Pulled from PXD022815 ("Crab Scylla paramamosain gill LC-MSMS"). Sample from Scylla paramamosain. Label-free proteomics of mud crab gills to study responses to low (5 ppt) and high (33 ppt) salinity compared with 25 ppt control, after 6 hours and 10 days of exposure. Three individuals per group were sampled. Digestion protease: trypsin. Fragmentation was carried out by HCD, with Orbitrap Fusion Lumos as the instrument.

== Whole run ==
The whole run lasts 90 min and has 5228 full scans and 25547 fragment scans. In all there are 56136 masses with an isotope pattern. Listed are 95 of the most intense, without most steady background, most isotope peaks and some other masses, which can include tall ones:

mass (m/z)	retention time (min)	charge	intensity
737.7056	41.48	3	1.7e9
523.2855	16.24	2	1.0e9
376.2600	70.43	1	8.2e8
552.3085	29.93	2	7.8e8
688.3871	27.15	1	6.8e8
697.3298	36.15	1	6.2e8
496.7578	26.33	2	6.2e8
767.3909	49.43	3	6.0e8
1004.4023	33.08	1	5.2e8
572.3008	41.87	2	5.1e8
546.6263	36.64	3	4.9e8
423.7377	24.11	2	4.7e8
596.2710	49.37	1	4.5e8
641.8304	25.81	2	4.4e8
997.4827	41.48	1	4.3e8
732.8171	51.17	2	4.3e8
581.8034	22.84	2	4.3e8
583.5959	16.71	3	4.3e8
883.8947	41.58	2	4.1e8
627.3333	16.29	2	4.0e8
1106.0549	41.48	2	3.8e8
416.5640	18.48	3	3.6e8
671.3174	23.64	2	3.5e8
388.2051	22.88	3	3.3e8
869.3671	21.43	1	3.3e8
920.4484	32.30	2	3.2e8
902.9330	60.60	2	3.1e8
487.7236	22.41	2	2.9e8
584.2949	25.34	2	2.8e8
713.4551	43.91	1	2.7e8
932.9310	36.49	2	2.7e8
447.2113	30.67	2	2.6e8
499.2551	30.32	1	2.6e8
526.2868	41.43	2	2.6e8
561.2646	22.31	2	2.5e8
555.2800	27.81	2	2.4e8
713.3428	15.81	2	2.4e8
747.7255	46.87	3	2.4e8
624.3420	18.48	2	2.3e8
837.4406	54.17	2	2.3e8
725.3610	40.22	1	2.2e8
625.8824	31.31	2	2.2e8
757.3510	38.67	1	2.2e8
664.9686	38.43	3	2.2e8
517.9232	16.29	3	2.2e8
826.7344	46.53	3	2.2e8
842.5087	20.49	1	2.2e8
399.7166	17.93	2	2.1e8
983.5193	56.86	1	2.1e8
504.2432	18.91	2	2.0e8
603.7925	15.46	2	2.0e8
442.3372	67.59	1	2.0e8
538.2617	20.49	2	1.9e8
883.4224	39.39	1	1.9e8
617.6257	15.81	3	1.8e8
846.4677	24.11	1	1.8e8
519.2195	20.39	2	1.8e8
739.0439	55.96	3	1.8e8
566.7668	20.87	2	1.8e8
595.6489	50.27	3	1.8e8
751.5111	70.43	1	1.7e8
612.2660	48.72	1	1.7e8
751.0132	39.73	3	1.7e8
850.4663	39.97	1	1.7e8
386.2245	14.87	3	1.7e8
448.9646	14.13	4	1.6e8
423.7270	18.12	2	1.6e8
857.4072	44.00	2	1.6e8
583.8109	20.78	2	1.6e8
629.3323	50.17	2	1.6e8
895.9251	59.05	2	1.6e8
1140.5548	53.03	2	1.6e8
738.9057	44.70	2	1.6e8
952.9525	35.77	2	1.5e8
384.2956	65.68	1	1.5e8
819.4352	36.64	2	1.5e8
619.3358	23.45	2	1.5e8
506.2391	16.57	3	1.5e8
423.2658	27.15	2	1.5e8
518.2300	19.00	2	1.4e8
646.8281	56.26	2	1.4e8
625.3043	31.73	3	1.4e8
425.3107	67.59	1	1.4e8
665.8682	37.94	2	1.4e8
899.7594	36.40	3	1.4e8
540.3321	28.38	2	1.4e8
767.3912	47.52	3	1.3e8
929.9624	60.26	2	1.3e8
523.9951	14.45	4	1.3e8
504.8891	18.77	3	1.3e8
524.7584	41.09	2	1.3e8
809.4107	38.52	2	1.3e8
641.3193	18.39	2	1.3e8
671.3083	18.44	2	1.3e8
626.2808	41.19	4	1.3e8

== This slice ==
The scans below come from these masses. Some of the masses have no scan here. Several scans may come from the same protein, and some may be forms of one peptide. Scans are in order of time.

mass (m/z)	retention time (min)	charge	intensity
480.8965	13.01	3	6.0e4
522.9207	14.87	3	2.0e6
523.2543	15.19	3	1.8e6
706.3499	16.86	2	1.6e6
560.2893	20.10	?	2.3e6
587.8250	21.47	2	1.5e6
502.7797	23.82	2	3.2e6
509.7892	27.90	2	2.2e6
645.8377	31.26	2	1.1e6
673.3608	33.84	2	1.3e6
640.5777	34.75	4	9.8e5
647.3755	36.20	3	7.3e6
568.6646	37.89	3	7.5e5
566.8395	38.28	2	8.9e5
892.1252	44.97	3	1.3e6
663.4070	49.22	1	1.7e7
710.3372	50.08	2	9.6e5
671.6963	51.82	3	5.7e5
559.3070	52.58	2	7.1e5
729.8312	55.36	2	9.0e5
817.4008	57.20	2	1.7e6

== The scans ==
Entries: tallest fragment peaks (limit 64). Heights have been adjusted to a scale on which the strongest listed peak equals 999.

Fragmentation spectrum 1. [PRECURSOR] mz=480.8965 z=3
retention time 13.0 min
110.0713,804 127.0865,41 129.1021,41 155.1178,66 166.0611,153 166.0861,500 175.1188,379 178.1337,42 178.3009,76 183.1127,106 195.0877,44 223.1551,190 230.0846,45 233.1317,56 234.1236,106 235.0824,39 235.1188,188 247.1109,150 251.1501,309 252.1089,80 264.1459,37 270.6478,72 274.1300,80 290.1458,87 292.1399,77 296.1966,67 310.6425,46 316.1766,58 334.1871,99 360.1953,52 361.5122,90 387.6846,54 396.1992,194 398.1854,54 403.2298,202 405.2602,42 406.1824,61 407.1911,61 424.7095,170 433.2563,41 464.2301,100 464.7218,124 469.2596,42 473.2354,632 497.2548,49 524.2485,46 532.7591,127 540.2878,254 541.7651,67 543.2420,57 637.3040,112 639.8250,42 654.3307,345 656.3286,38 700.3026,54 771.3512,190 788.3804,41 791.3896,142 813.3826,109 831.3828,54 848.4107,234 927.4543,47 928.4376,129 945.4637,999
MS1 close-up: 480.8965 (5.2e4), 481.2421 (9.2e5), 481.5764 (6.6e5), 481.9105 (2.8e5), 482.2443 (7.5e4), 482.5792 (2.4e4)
Assigned peaks: nothing assigned
Matches: unassigned

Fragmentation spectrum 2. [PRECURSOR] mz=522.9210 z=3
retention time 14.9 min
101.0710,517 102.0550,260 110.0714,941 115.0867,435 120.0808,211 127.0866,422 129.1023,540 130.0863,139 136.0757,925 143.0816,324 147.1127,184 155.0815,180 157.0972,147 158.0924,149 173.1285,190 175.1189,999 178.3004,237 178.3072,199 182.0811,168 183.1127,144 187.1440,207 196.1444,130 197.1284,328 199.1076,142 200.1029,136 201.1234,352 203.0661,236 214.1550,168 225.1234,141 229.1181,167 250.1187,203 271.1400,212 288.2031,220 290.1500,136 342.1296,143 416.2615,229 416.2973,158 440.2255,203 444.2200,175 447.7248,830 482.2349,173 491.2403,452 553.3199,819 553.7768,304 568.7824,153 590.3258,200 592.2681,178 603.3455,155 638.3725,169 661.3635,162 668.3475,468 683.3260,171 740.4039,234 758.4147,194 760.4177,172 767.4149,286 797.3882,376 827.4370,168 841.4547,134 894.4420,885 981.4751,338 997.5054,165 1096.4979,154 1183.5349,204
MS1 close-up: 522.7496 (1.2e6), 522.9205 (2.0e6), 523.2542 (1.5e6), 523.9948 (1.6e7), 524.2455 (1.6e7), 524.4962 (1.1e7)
Assigned peaks: 175.1189: y1 +R, 288.2031: y2 +L, 416.2615: y3 +Q, 553.3199: y4 +H, 668.3475: y5 +D, 797.3882: y6 +E, 894.4420: y7 +P, 447.7248: y7++, 981.4751: y8 +S, 491.2403: y8++, 1096.4979: y9 +D, 1183.5349: y10 +S, 592.2681: y10++, 143.0816: b2 +AA, 271.1400: b3 +Q, 158.0924: y1-NH3, 482.2349: y8-H2O++, 115.0867: a2, 173.1285: LS-CO internal, 183.1127: LS-H2O internal, 200.1029: AQ internal, 201.1234: LS internal, 203.0661: SD internal, 342.1296: PED internal, 101.0710: imm. Q, 102.0550: imm. E, 110.0714: imm. H
Matches:
* AAQLSDSPEDHQLR, probability 99%
Source protein: Rap1 GTPase-GDP dissociation stimulator 1 (O3P69_020744, A0AAW0TQN3)

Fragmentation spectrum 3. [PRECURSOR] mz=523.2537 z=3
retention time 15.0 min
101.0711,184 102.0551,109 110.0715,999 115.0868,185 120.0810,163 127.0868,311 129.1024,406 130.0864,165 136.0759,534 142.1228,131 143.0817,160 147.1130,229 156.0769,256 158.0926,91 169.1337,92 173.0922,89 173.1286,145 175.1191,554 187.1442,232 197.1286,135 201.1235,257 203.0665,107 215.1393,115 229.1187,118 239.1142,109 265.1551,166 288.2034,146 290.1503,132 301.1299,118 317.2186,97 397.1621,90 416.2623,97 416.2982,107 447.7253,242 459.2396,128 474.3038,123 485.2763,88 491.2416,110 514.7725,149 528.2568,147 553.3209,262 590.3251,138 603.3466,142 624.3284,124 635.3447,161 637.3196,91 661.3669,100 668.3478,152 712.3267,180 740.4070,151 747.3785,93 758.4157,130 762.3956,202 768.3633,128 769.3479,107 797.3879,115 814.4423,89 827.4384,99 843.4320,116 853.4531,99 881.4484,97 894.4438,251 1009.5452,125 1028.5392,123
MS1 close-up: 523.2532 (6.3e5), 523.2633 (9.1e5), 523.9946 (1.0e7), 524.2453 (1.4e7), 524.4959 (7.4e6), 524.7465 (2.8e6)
Assigned peaks: 175.1191: y1 +R, 288.2034: y2 +L, 416.2623: y3 +Q, 553.3209: y4 +H, 668.3478: y5 +D, 797.3879: y6 +E, 894.4438: y7 +P, 447.7253: y7++, 491.2416: y8++ +S, 143.0817: b2 +AA, 158.0926: y1-NH3, 115.0868: a2, 101.0711: imm. Q, 102.0551: imm. E, 110.0715: imm. H
Matches:
* AAQLSDSPEDHQLR isolated at M+1, probability 98%
Source protein: Rap1 GTPase-GDP dissociation stimulator 1 (O3P69_020744, A0AAW0TQN3)

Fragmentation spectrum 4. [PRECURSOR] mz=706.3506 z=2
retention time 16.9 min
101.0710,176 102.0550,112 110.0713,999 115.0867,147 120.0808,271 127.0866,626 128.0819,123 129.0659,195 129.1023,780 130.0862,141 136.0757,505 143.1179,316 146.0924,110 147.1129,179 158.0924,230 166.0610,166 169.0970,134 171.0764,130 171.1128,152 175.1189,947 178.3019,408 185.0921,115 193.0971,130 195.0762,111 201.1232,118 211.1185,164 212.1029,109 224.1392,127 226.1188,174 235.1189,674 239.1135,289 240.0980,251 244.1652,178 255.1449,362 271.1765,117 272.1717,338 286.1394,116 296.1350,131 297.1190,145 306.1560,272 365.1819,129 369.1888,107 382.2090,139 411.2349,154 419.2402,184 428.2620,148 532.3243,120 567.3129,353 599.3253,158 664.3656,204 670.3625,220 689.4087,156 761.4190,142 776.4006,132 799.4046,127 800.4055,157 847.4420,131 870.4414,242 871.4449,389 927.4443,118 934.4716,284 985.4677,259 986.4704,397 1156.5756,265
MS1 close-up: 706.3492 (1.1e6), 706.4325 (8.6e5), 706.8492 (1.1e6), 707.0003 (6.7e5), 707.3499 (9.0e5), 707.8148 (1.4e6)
Assigned peaks: 175.1189: y1 +R, 272.1717: y2 +P, 599.3253: y6, 670.3625: y7 +A, 799.4046: y8 +E, 870.4414: y9 +A, 985.4677: y10 +D, 158.0924: y1-NH3, 255.1449: y2-NH3, 369.1888: y3-NH3, 239.1135: b2-H2O, 240.0980: b2-NH3, 296.1350: b3-H2O, 297.1190: b3-NH3, 101.0710: a1, 286.1394: GID internal, 102.0550: imm. E
Matches:
* QQGIDAEAAAANPR, probability 99%
Source protein: Na+/K+/2Cl-cotransporter (NKCC, A0A191Z432)

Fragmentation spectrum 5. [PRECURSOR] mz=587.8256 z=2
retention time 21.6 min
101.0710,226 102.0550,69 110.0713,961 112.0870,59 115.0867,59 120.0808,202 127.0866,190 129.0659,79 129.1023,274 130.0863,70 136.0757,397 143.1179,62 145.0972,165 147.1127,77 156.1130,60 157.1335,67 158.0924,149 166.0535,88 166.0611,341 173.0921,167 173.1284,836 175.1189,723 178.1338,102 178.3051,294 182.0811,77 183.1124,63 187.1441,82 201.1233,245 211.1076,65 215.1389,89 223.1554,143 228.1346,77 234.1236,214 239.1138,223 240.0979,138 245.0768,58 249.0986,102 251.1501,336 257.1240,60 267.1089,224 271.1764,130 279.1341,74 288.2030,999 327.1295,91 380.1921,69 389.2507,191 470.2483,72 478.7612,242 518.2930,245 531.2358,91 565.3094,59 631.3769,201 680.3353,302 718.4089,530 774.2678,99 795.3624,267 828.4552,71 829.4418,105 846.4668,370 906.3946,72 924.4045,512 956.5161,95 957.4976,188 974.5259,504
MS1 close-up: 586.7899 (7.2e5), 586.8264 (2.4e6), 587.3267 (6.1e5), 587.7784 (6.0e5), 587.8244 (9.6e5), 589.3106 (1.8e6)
Assigned peaks: 175.1189: y1 +R, 288.2030: y2 +I, 389.2507: y3 +T, 518.2930: y4 +E, 631.3769: y5 +L, 718.4089: y6 +S, 846.4668: y7 +Q, 974.5259: y8 +Q, 201.1233: b2 +TV, 158.0924: y1-NH3, 271.1764: y2-NH3, 828.4552: y7-H2O, 829.4418: y7-NH3, 956.5161: y8-H2O, 957.4976: y8-NH3, 478.7612: y8-H2O++, 183.1124: b2-H2O, 173.1284: a2, 187.1441: TI-CO internal, 215.1389: TI internal, 228.1346: VQ internal, 257.1240: QQ internal, 101.0710: imm. Q, 102.0550: imm. E, 112.0870: imm. R-NH3
Matches:
* TVQQSLETIR, probability 99%
Source protein: Aminopeptidase (O3P69_001631, A0AAW0UZP2)

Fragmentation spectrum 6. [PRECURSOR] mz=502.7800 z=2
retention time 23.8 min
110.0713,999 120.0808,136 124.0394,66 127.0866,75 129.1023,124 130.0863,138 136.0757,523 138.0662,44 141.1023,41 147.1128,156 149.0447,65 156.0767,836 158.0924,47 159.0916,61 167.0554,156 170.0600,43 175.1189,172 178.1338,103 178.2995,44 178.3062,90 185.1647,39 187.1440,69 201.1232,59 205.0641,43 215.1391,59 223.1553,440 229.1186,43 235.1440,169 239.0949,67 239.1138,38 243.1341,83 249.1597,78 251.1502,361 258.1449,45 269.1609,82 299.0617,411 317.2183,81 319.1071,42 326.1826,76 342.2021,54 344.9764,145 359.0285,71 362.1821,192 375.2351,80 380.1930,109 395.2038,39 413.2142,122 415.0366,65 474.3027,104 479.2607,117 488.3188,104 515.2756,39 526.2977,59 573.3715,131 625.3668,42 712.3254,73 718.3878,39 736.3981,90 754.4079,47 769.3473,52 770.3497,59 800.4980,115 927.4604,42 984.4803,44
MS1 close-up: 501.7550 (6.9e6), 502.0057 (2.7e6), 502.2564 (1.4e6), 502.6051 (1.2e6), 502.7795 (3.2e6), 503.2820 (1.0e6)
Assigned peaks: 175.1189: y1 +R, 474.3027: y4 +LVS, 573.3715: y5 +V, 800.4980: y7 +NL, 205.0641: b2 +GM[Oxidation], 319.1071: b3 +N, 158.0924: y1-NH3
Matches:
* GM[Oxidation]NLVLVSR, probability 90%
Source protein: Uncharacterized protein (O3P69_020381, A0AAW0TLP9)

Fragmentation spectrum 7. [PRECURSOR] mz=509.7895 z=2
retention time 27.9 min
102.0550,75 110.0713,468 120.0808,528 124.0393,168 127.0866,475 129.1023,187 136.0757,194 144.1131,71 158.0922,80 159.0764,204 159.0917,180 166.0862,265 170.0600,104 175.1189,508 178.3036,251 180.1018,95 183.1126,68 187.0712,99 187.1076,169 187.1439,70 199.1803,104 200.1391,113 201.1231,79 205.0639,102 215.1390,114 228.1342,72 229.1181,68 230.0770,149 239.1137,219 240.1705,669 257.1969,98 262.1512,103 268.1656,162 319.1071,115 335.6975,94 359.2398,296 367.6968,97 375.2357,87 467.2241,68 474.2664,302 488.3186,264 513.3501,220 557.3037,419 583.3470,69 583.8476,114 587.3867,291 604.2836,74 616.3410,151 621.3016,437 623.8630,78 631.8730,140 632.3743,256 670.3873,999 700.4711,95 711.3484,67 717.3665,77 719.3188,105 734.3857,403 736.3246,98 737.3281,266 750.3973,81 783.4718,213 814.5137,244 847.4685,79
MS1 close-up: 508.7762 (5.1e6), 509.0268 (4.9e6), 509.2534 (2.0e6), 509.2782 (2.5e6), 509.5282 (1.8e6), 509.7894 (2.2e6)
Assigned peaks: 175.1189: y1 +R, 262.1512: y2 +S, 375.2357: y3 +I, 488.3186: y4 +L, 587.3867: y5 +V, 700.4711: y6 +L, 814.5137: y7 +N, 205.0639: b2 +GM[Oxidation], 319.1071: b3 +N, 158.0922: y1-NH3
Matches:
* GM[Oxidation]NLVLISR, probability 45%
* GM[Oxidation]NIVLISR, probability 45%
I/L variants: identical fragment masses.
Source protein: a variant or close relative of Uncharacterized protein (O3P69_020381, A0AAW0TLP9)

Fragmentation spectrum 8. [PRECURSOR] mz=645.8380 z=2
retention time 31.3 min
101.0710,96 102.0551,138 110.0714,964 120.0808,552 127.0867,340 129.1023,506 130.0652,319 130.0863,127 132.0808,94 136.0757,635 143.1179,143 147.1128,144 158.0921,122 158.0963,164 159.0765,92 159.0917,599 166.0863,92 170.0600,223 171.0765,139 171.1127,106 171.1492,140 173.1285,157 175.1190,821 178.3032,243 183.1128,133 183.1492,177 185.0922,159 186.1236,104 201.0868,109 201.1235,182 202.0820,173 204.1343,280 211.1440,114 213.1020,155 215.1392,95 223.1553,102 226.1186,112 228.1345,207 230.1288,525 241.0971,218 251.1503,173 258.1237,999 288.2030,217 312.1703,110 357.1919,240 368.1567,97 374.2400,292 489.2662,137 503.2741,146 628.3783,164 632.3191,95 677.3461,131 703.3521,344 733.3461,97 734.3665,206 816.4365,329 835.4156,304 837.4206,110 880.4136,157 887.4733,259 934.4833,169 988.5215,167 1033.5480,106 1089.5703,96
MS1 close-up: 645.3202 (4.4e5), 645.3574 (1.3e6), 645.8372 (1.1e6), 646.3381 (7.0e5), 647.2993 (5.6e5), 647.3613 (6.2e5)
Assigned peaks: 147.1128: y1 +K, 204.1343: y2 +G, 374.2400: y4 +GI, 489.2662: y5 +D, 677.3461: y7 +ST, 734.3665: y8 +G, 835.4156: y9 +T, 934.4833: y10 +V, 1033.5480: y11 +V, 258.1237: b2 +WA, 357.1919: b3 +V, 129.1023: y1-H2O, 130.0863: y1-NH3, 186.1236: y2-H2O, 230.1288: a2, 228.1345: GIG internal, 159.0917: imm. W
Matches:
* WAVVTGSTDGIGK, probability 99%
Source protein: Uncharacterized protein (O3P69_020381, A0AAW0TLP9)

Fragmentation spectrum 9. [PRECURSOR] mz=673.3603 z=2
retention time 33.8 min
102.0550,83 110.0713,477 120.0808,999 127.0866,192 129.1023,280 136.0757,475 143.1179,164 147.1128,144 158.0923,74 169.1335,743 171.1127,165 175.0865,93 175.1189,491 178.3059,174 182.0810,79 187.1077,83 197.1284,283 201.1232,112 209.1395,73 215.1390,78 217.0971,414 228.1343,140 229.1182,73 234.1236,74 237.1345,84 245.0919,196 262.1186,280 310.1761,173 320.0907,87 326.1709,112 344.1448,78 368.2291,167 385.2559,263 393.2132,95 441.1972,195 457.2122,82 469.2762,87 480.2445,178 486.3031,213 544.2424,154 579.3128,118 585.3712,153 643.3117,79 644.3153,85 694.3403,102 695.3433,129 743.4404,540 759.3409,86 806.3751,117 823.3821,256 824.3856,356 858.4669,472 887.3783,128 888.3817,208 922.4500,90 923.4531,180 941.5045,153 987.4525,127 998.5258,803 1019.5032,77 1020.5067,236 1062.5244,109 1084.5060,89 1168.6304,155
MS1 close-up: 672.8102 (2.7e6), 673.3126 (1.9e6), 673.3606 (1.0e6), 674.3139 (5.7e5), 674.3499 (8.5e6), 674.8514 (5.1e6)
Assigned peaks: 175.1189: y1 +R, 385.2559: y3 +PL, 486.3031: y4 +T, 585.3712: y5 +V, 743.4404: y7 +AS, 858.4669: y8 +D, 1062.5244: y10 +GM[Oxidation], 171.1127: b2 +IG, 158.0923: y1-NH3, 368.2291: y3-NH3, 469.2762: y4-NH3, 941.5045: y9-CH4SO, 998.5258: y10-CH4SO, 1168.6304: y12-CH4SO, 143.1179: a2, 228.1343: GIG internal, 320.0907: GM[Oxidation]D internal
Matches:
* IGIGM[Oxidation]DASVTPLR, probability 99%
Source protein: Selenide, water dikinase (O3P69_010782, A0AAW0TG78)
Probably mixed in: FNPVEDVSM[Oxidation]YK, charge 2, m/z 672.81; its peaks: 147.1128: y1, 262.1186: b2, 310.1761: y2, 457.2122: y3, 544.2424: y4, 643.3117: y5, 887.3783: y7

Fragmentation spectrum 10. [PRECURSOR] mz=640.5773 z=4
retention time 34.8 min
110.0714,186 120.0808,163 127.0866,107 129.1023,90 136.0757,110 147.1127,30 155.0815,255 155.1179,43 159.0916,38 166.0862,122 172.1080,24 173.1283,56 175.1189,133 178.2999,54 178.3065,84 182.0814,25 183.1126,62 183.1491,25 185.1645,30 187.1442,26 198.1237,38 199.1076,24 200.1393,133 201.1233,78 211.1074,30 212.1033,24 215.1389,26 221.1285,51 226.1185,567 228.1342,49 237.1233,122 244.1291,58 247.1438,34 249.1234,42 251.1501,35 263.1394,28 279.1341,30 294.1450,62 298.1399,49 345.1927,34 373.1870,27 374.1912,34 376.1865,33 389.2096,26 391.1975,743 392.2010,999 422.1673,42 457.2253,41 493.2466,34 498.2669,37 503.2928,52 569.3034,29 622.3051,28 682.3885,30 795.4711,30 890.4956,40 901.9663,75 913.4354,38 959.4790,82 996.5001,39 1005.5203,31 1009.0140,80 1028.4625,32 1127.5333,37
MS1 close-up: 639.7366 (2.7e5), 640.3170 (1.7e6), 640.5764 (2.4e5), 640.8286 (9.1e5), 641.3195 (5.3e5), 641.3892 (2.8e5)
Assigned peaks: 175.1189: y1 +R, 503.2928: y4 +NTL, 389.2096: y6++ +HH, 890.4956: y7 +L, 1005.5203: y8 +D, 374.1912: y9+++ +D, 901.9663: y16++, 959.4790: y17++ +D, 1009.0140: y18++ +V, 228.1342: b2 +NL, 211.1074: b2-NH3, 200.1393: a2, 110.0714: imm. H
Matches:
* NLDSIVDGSARPTLDDLHHNTLR, probability 90%
Source protein: Na+/K+/2Cl-cotransporter (NKCC, A0A191Z432)

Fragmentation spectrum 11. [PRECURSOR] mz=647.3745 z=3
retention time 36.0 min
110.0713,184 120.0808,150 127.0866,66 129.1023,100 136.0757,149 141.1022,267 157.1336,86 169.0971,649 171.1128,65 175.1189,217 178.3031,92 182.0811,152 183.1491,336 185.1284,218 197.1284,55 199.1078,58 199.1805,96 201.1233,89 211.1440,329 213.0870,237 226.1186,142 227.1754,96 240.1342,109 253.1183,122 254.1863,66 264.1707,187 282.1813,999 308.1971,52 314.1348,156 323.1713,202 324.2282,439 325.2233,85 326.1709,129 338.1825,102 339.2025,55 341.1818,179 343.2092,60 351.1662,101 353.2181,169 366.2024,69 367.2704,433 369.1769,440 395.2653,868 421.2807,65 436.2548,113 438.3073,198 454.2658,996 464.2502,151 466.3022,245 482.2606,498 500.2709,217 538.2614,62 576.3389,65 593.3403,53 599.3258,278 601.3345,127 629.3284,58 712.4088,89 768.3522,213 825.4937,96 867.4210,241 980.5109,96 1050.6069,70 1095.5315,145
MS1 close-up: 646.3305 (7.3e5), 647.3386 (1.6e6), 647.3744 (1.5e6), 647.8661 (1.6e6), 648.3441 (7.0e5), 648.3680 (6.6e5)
Assigned peaks: 175.1189: y1 +R, 599.3258: y5, 712.4088: y6 +L, 825.4937: y7 +L, 1050.6069: y9 +PQ, 593.3403: b5, 110.0713: imm. H
Matches:
* LQHTLPVTPQLLPQQAR, probability 90%
Source protein: Reelin (O3P69_014024, A0AAW0SRQ4)

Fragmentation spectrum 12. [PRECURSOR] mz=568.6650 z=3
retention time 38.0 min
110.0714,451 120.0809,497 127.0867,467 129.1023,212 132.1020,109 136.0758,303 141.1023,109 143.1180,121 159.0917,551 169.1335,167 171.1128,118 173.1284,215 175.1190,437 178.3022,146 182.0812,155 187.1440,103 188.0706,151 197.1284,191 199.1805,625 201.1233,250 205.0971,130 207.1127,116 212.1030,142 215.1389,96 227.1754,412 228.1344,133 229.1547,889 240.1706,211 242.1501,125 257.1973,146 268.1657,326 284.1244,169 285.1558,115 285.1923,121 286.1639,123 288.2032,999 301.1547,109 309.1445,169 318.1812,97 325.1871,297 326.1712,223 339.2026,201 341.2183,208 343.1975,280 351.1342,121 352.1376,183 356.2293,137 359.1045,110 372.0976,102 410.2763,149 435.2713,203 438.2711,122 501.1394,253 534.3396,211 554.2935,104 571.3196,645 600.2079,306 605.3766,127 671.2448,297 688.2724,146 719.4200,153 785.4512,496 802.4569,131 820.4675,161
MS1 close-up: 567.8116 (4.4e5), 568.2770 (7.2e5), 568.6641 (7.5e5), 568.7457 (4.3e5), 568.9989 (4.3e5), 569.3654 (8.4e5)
Assigned peaks: 175.1190: y1 +R, 288.2032: y2 +L, 571.3196: y5 +PAD, 286.1639: y5++, 785.4512: y7 +TL, 227.1754: b2 +LL, 435.2713: b4 +AH, 534.3396: b5 +V, 605.3766: b6 +A, 719.4200: b7 +N, 820.4675: b8 +T, 554.2935: y5-NH3, 802.4569: b8-H2O, 199.1805: a2, 284.1244: PAD internal, 285.1558: VAN internal, 110.0714: imm. H
Matches:
* LLAHVANTVTLPADLR, probability 99%
Source protein: Aminopeptidase (O3P69_001631, A0AAW0UZP2)

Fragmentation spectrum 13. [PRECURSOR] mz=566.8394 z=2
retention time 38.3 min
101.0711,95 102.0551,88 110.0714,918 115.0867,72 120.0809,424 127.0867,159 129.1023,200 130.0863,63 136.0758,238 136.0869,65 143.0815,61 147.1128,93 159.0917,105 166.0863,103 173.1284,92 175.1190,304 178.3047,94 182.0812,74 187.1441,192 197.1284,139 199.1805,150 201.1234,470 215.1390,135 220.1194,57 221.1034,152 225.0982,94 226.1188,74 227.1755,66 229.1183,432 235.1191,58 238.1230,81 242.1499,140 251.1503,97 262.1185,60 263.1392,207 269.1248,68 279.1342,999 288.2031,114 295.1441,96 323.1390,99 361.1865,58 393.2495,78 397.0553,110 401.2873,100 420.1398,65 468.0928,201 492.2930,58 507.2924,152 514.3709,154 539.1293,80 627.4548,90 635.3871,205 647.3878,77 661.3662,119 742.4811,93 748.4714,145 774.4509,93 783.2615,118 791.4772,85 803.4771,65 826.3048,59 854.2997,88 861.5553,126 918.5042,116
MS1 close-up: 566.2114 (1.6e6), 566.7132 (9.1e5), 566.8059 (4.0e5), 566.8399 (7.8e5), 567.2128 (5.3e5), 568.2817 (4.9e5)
Assigned peaks: 147.1128: y1 +K, 393.2495: y3 +FV, 507.2924: y4 +N, 791.4772: y6 +IK[Carbamyl], 229.1183: b2 +VE, 129.1023: y1-H2O, 130.0863: y1-NH3, 661.3662: y5-NH3, 774.4509: y6-NH3, 201.1234: a2, 361.1865: NFV internal, 102.0551: imm. E, 120.0809: imm. F
Matches:
* VEIIK[Carbamyl]NFVK, probability 65%
* [Carbamyl]-VEIIKNFVK, probability 10%
The site of the modification is ambiguous.
Source protein: ATP-citrate synthase (O3P69_003594, A0AAW0UL44), if the peptide is right

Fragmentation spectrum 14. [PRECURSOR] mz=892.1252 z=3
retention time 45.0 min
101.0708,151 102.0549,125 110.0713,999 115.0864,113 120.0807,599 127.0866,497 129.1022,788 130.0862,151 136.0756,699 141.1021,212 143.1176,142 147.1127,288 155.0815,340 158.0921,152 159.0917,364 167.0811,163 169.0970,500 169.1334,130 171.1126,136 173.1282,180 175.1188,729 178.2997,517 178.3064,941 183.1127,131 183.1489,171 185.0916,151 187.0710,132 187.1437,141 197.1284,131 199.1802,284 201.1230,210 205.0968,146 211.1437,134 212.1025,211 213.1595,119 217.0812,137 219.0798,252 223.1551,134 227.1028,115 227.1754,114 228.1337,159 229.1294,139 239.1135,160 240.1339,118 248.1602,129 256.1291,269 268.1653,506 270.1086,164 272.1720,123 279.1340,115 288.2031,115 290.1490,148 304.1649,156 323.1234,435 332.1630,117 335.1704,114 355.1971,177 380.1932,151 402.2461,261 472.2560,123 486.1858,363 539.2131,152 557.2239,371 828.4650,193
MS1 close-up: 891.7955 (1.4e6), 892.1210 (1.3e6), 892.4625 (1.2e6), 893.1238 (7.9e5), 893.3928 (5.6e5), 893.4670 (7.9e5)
Assigned peaks: nothing assigned
Matches: no reliable match

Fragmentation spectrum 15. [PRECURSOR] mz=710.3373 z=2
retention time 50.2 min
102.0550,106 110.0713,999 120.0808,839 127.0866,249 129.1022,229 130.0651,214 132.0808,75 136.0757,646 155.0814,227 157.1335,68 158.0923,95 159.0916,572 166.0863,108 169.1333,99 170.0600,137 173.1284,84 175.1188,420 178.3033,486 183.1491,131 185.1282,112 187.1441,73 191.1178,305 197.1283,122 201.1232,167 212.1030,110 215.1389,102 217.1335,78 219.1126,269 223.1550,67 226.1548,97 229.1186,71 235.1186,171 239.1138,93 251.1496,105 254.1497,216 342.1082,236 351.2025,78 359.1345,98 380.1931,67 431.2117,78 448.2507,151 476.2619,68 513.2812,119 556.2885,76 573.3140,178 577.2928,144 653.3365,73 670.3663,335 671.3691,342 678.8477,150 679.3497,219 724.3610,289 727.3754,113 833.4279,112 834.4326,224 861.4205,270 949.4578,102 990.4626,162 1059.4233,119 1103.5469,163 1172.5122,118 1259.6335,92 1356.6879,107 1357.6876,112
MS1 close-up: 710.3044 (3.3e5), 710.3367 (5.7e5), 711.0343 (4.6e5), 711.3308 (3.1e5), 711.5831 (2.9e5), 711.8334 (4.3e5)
Assigned peaks: 175.1188: y1 +R, 476.2619: y4 +PFG, 573.3140: y5 +P, 670.3663: y6 +P, 833.4279: y7 +Y, 359.1345: b3 +WGD, 158.0923: y1-NH3, 556.2885: y5-NH3, 653.3365: y6-NH3, 120.0808: imm. F, 136.0757: imm. Y, 159.0916: imm. W
Matches:
* WGDIDYPPPFGR, probability 95%
Source protein: ATP-citrate synthase (O3P69_003594, A0AAW0UL44)

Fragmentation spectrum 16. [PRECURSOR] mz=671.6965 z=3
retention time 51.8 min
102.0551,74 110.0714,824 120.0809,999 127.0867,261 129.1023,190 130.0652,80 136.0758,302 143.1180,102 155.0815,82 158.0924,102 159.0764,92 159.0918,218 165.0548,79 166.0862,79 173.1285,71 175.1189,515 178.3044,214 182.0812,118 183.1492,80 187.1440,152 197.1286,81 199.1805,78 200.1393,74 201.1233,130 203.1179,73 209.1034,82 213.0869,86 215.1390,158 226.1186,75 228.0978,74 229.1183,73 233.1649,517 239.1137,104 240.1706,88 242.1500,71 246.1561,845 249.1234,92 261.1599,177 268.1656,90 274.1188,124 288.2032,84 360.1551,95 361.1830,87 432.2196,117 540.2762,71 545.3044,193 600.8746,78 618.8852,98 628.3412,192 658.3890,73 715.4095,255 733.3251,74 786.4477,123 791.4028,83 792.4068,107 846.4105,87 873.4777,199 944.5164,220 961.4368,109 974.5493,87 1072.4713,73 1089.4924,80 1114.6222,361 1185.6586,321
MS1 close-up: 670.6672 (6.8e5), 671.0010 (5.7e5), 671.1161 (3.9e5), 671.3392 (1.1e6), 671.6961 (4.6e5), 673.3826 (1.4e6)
Assigned peaks: 175.1189: y1 +R, 246.1561: y2 +A, 361.1830: y3 +D, 432.2196: y4 +A, 545.3044: y5 +L, 658.3890: y6 +L, 715.4095: y7 +G, 786.4477: y8 +A, 873.4777: y9 +S, 944.5164: y10 +A, 1114.6222: y12 +GL, 1185.6586: y13 +A, 261.1599: b2 +IF, 158.0924: y1-NH3, 233.1649: a2, 159.0764: AS internal, 187.1440: TI-CO internal, 197.1286: TI-H2O internal, 201.1233: ID-CO internal, 209.1034: HA internal, 215.1390: TI internal, 229.1183: ID internal, 239.1137: TH internal, 242.1500: AGL internal, 249.1234: FT internal, 110.0714: imm. H, 120.0809: imm. F
Matches:
* IFTIDTHAGLASAGLLADAR, probability 99%
Source protein: Proteasome subunit alpha type (O3P69_015101, A0AAW0T3A2)

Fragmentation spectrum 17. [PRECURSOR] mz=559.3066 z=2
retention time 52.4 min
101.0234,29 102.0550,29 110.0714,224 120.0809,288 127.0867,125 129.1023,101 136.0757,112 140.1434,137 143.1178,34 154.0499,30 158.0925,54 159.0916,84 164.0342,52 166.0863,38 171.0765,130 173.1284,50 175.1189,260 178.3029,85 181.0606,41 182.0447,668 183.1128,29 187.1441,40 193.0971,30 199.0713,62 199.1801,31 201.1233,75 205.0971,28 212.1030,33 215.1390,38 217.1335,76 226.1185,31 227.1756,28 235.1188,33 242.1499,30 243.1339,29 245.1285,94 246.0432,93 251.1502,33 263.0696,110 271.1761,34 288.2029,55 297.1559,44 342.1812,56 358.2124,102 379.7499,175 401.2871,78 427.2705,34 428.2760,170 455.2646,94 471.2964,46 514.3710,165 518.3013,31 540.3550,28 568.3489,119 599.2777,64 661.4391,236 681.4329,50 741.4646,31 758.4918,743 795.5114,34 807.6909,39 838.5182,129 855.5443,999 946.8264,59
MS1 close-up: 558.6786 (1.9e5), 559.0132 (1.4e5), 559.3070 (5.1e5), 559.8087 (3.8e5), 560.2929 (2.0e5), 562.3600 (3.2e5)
Assigned peaks: 175.1189: y1 +R, 288.2029: y2 +I, 401.2871: y3 +L, 514.3710: y4 +L, 661.4391: y5 +F, 758.4918: y6 +P, 379.7499: y6++, 855.5443: y7 +P, 428.2760: y7++, 263.0696: b2 +DM[Oxidation], 158.0925: y1-NH3, 271.1761: y2-NH3, 741.4646: y6-NH3, 838.5182: y7-NH3, 199.0713: b2-CH4SO, 199.1801: LL-CO internal, 217.1335: PF-CO internal, 227.1756: LL internal, 245.1285: PF internal, 342.1812: PPF internal, 358.2124: PFL internal, 455.2646: PPFL internal, 471.2964: PFLL internal, 568.3489: PPFLL internal, 681.4329: PPFLLI internal, 120.0809: imm. F
Matches:
* DM[Oxidation]PPFLLIR, probability 99%
Source protein: Na+/K+/2Cl-cotransporter (NKCC, A0A191Z432)

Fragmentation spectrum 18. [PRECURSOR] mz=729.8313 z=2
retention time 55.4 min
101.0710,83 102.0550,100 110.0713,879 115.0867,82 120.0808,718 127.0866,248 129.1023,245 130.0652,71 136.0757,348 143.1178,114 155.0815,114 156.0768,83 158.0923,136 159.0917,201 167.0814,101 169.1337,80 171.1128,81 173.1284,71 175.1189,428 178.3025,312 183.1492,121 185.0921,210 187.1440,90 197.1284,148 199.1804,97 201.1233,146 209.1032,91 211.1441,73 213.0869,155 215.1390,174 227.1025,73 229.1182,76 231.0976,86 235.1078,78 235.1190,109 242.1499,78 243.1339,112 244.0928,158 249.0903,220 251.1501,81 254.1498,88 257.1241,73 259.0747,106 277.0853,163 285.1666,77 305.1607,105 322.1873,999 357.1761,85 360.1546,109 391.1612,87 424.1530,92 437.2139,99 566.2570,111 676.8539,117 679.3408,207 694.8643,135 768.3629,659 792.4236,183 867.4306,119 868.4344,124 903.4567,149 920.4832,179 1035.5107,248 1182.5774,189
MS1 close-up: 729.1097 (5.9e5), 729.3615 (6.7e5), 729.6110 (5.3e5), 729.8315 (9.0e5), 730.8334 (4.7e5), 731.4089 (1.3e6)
Assigned peaks: 175.1189: y1 +R, 322.1873: y2 +F, 437.2139: y3 +D, 566.2570: y4 +E, 679.3408: y5 +I, 792.4236: y6 +L, 920.4832: y7 +Q, 1035.5107: y8 +D, 1182.5774: y9 +F, 277.0853: b2 +M[Oxidation]E, 424.1530: b3 +F, 158.0923: y1-NH3, 305.1607: y2-NH3, 903.4567: y7-NH3, 213.0869: b2-CH4SO, 259.0747: b2-H2O, 360.1546: b3-CH4SO, 249.0903: a2, 357.1761: DQL internal, 391.1612: FDQ internal, 101.0710: imm. Q, 102.0550: imm. E, 120.0808: imm. F
Matches:
* M[Oxidation]EFDQLIEDFR, probability 99%
Source protein: Na+/K+/2Cl-cotransporter (NKCC, A0A191Z432)

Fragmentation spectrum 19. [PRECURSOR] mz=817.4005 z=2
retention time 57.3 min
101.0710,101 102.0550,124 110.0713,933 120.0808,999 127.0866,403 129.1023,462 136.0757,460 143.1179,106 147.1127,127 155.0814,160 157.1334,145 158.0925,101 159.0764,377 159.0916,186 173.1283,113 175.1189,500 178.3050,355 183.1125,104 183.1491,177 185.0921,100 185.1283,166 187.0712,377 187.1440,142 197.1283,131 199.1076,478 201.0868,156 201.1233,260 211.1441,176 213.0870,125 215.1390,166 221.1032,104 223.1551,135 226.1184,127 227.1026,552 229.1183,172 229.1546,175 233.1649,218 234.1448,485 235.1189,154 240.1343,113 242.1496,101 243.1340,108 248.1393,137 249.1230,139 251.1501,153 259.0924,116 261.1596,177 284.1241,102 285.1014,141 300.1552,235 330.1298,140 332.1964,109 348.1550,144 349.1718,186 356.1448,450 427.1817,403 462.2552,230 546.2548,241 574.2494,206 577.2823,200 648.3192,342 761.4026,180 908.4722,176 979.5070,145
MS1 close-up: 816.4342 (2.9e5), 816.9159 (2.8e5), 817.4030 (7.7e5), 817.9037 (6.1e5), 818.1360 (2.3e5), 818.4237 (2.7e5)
Assigned peaks: 147.1127: y1 +K, 234.1448: y2 +S, 349.1718: y3 +D, 462.2552: y4 +L, 577.2823: y5 +D, 648.3192: y6 +A, 761.4026: y7 +I, 908.4722: y8 +F, 979.5070: y9 +A, 187.0712: b2 +DA, 300.1552: b3 +L, 129.1023: y1-H2O, 159.0764: a2, 330.1298: EEA internal, 332.1964: AFI internal, 348.1550: EAF internal, 356.1448: PEE internal, 427.1817: PEEA internal, 574.2494: PEEAF internal, 102.0550: imm. E, 120.0808: imm. F
Matches:
* DALPEEAFIADLDSK, probability 99%
Source protein: ATP-citrate synthase (O3P69_003594, A0AAW0UL44)

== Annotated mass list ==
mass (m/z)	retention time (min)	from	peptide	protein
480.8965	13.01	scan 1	unlabelled	-
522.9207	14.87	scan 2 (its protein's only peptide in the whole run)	AAQLSDSPEDHQLR	Rap1 GTPase-GDP dissociation stimulator 1 (A0AAW0TQN3) (rests on one peptide)
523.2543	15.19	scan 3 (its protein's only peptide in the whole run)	AAQLSDSPEDHQLR isolated at M+1	Rap1 GTPase-GDP dissociation stimulator 1 (A0AAW0TQN3) (rests on one peptide)
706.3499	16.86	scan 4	QQGIDAEAAAANPR	NKCC
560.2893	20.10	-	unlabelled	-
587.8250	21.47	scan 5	TVQQSLETIR	Aminopeptidase (A0AAW0UZP2)
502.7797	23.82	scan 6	GM[Oxidation]NLVLVSR	Uncharacterized protein (A0AAW0TLP9)
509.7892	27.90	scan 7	GM[Oxidation]NLVLISR (I or L uncertain)	a variant or close relative of Uncharacterized protein (A0AAW0TLP9)
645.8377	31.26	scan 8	WAVVTGSTDGIGK	Uncharacterized protein (A0AAW0TLP9)
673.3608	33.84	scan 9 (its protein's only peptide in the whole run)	IGIGM[Oxidation]DASVTPLR	Selenide, water dikinase (A0AAW0TG78) (rests on one peptide)
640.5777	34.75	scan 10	NLDSIVDGSARPTLDDLHHNTLR	NKCC
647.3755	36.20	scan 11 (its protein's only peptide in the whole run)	LQHTLPVTPQLLPQQAR	Reelin (A0AAW0SRQ4) (rests on one peptide)
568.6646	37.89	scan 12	LLAHVANTVTLPADLR	Aminopeptidase (A0AAW0UZP2)
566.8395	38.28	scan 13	VEIIK[Carbamyl]NFVK (uncertain)	ATP-citrate synthase (A0AAW0UL44), if the peptide is right
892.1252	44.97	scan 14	unlabelled	-
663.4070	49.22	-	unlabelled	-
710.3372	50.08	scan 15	WGDIDYPPPFGR	ATP-citrate synthase (A0AAW0UL44)
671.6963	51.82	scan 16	IFTIDTHAGLASAGLLADAR	Proteasome subunit alpha type (A0AAW0T3A2)
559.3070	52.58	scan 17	DM[Oxidation]PPFLLIR	NKCC
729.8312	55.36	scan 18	M[Oxidation]EFDQLIEDFR	NKCC
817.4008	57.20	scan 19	DALPEEAFIADLDSK	ATP-citrate synthase (A0AAW0UL44)

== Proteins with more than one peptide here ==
- Scans 4, 10, 17 and 18: 4 peptides of Na+/K+/2Cl-cotransporter (NKCC, A0A191Z432). These scans cover residues 66-88, 93-106, 951-961 and 1034-1042 of its 1053 residues.
- Scans 5 and 12: 2 peptides of Aminopeptidase (O3P69_001631, A0AAW0UZP2). These scans cover residues 683-698 and 836-845 of its 867 residues.
- Scans 6, 7 and 8: 3 peptides of Uncharacterized protein (O3P69_020381, A0AAW0TLP9) or of its close relatives.
- Scans 15 and 19: 2 peptides of ATP-citrate synthase (O3P69_003594, A0AAW0UL44). These scans cover residues 231-257 of its 1098 residues. Scan 13 may belong here too.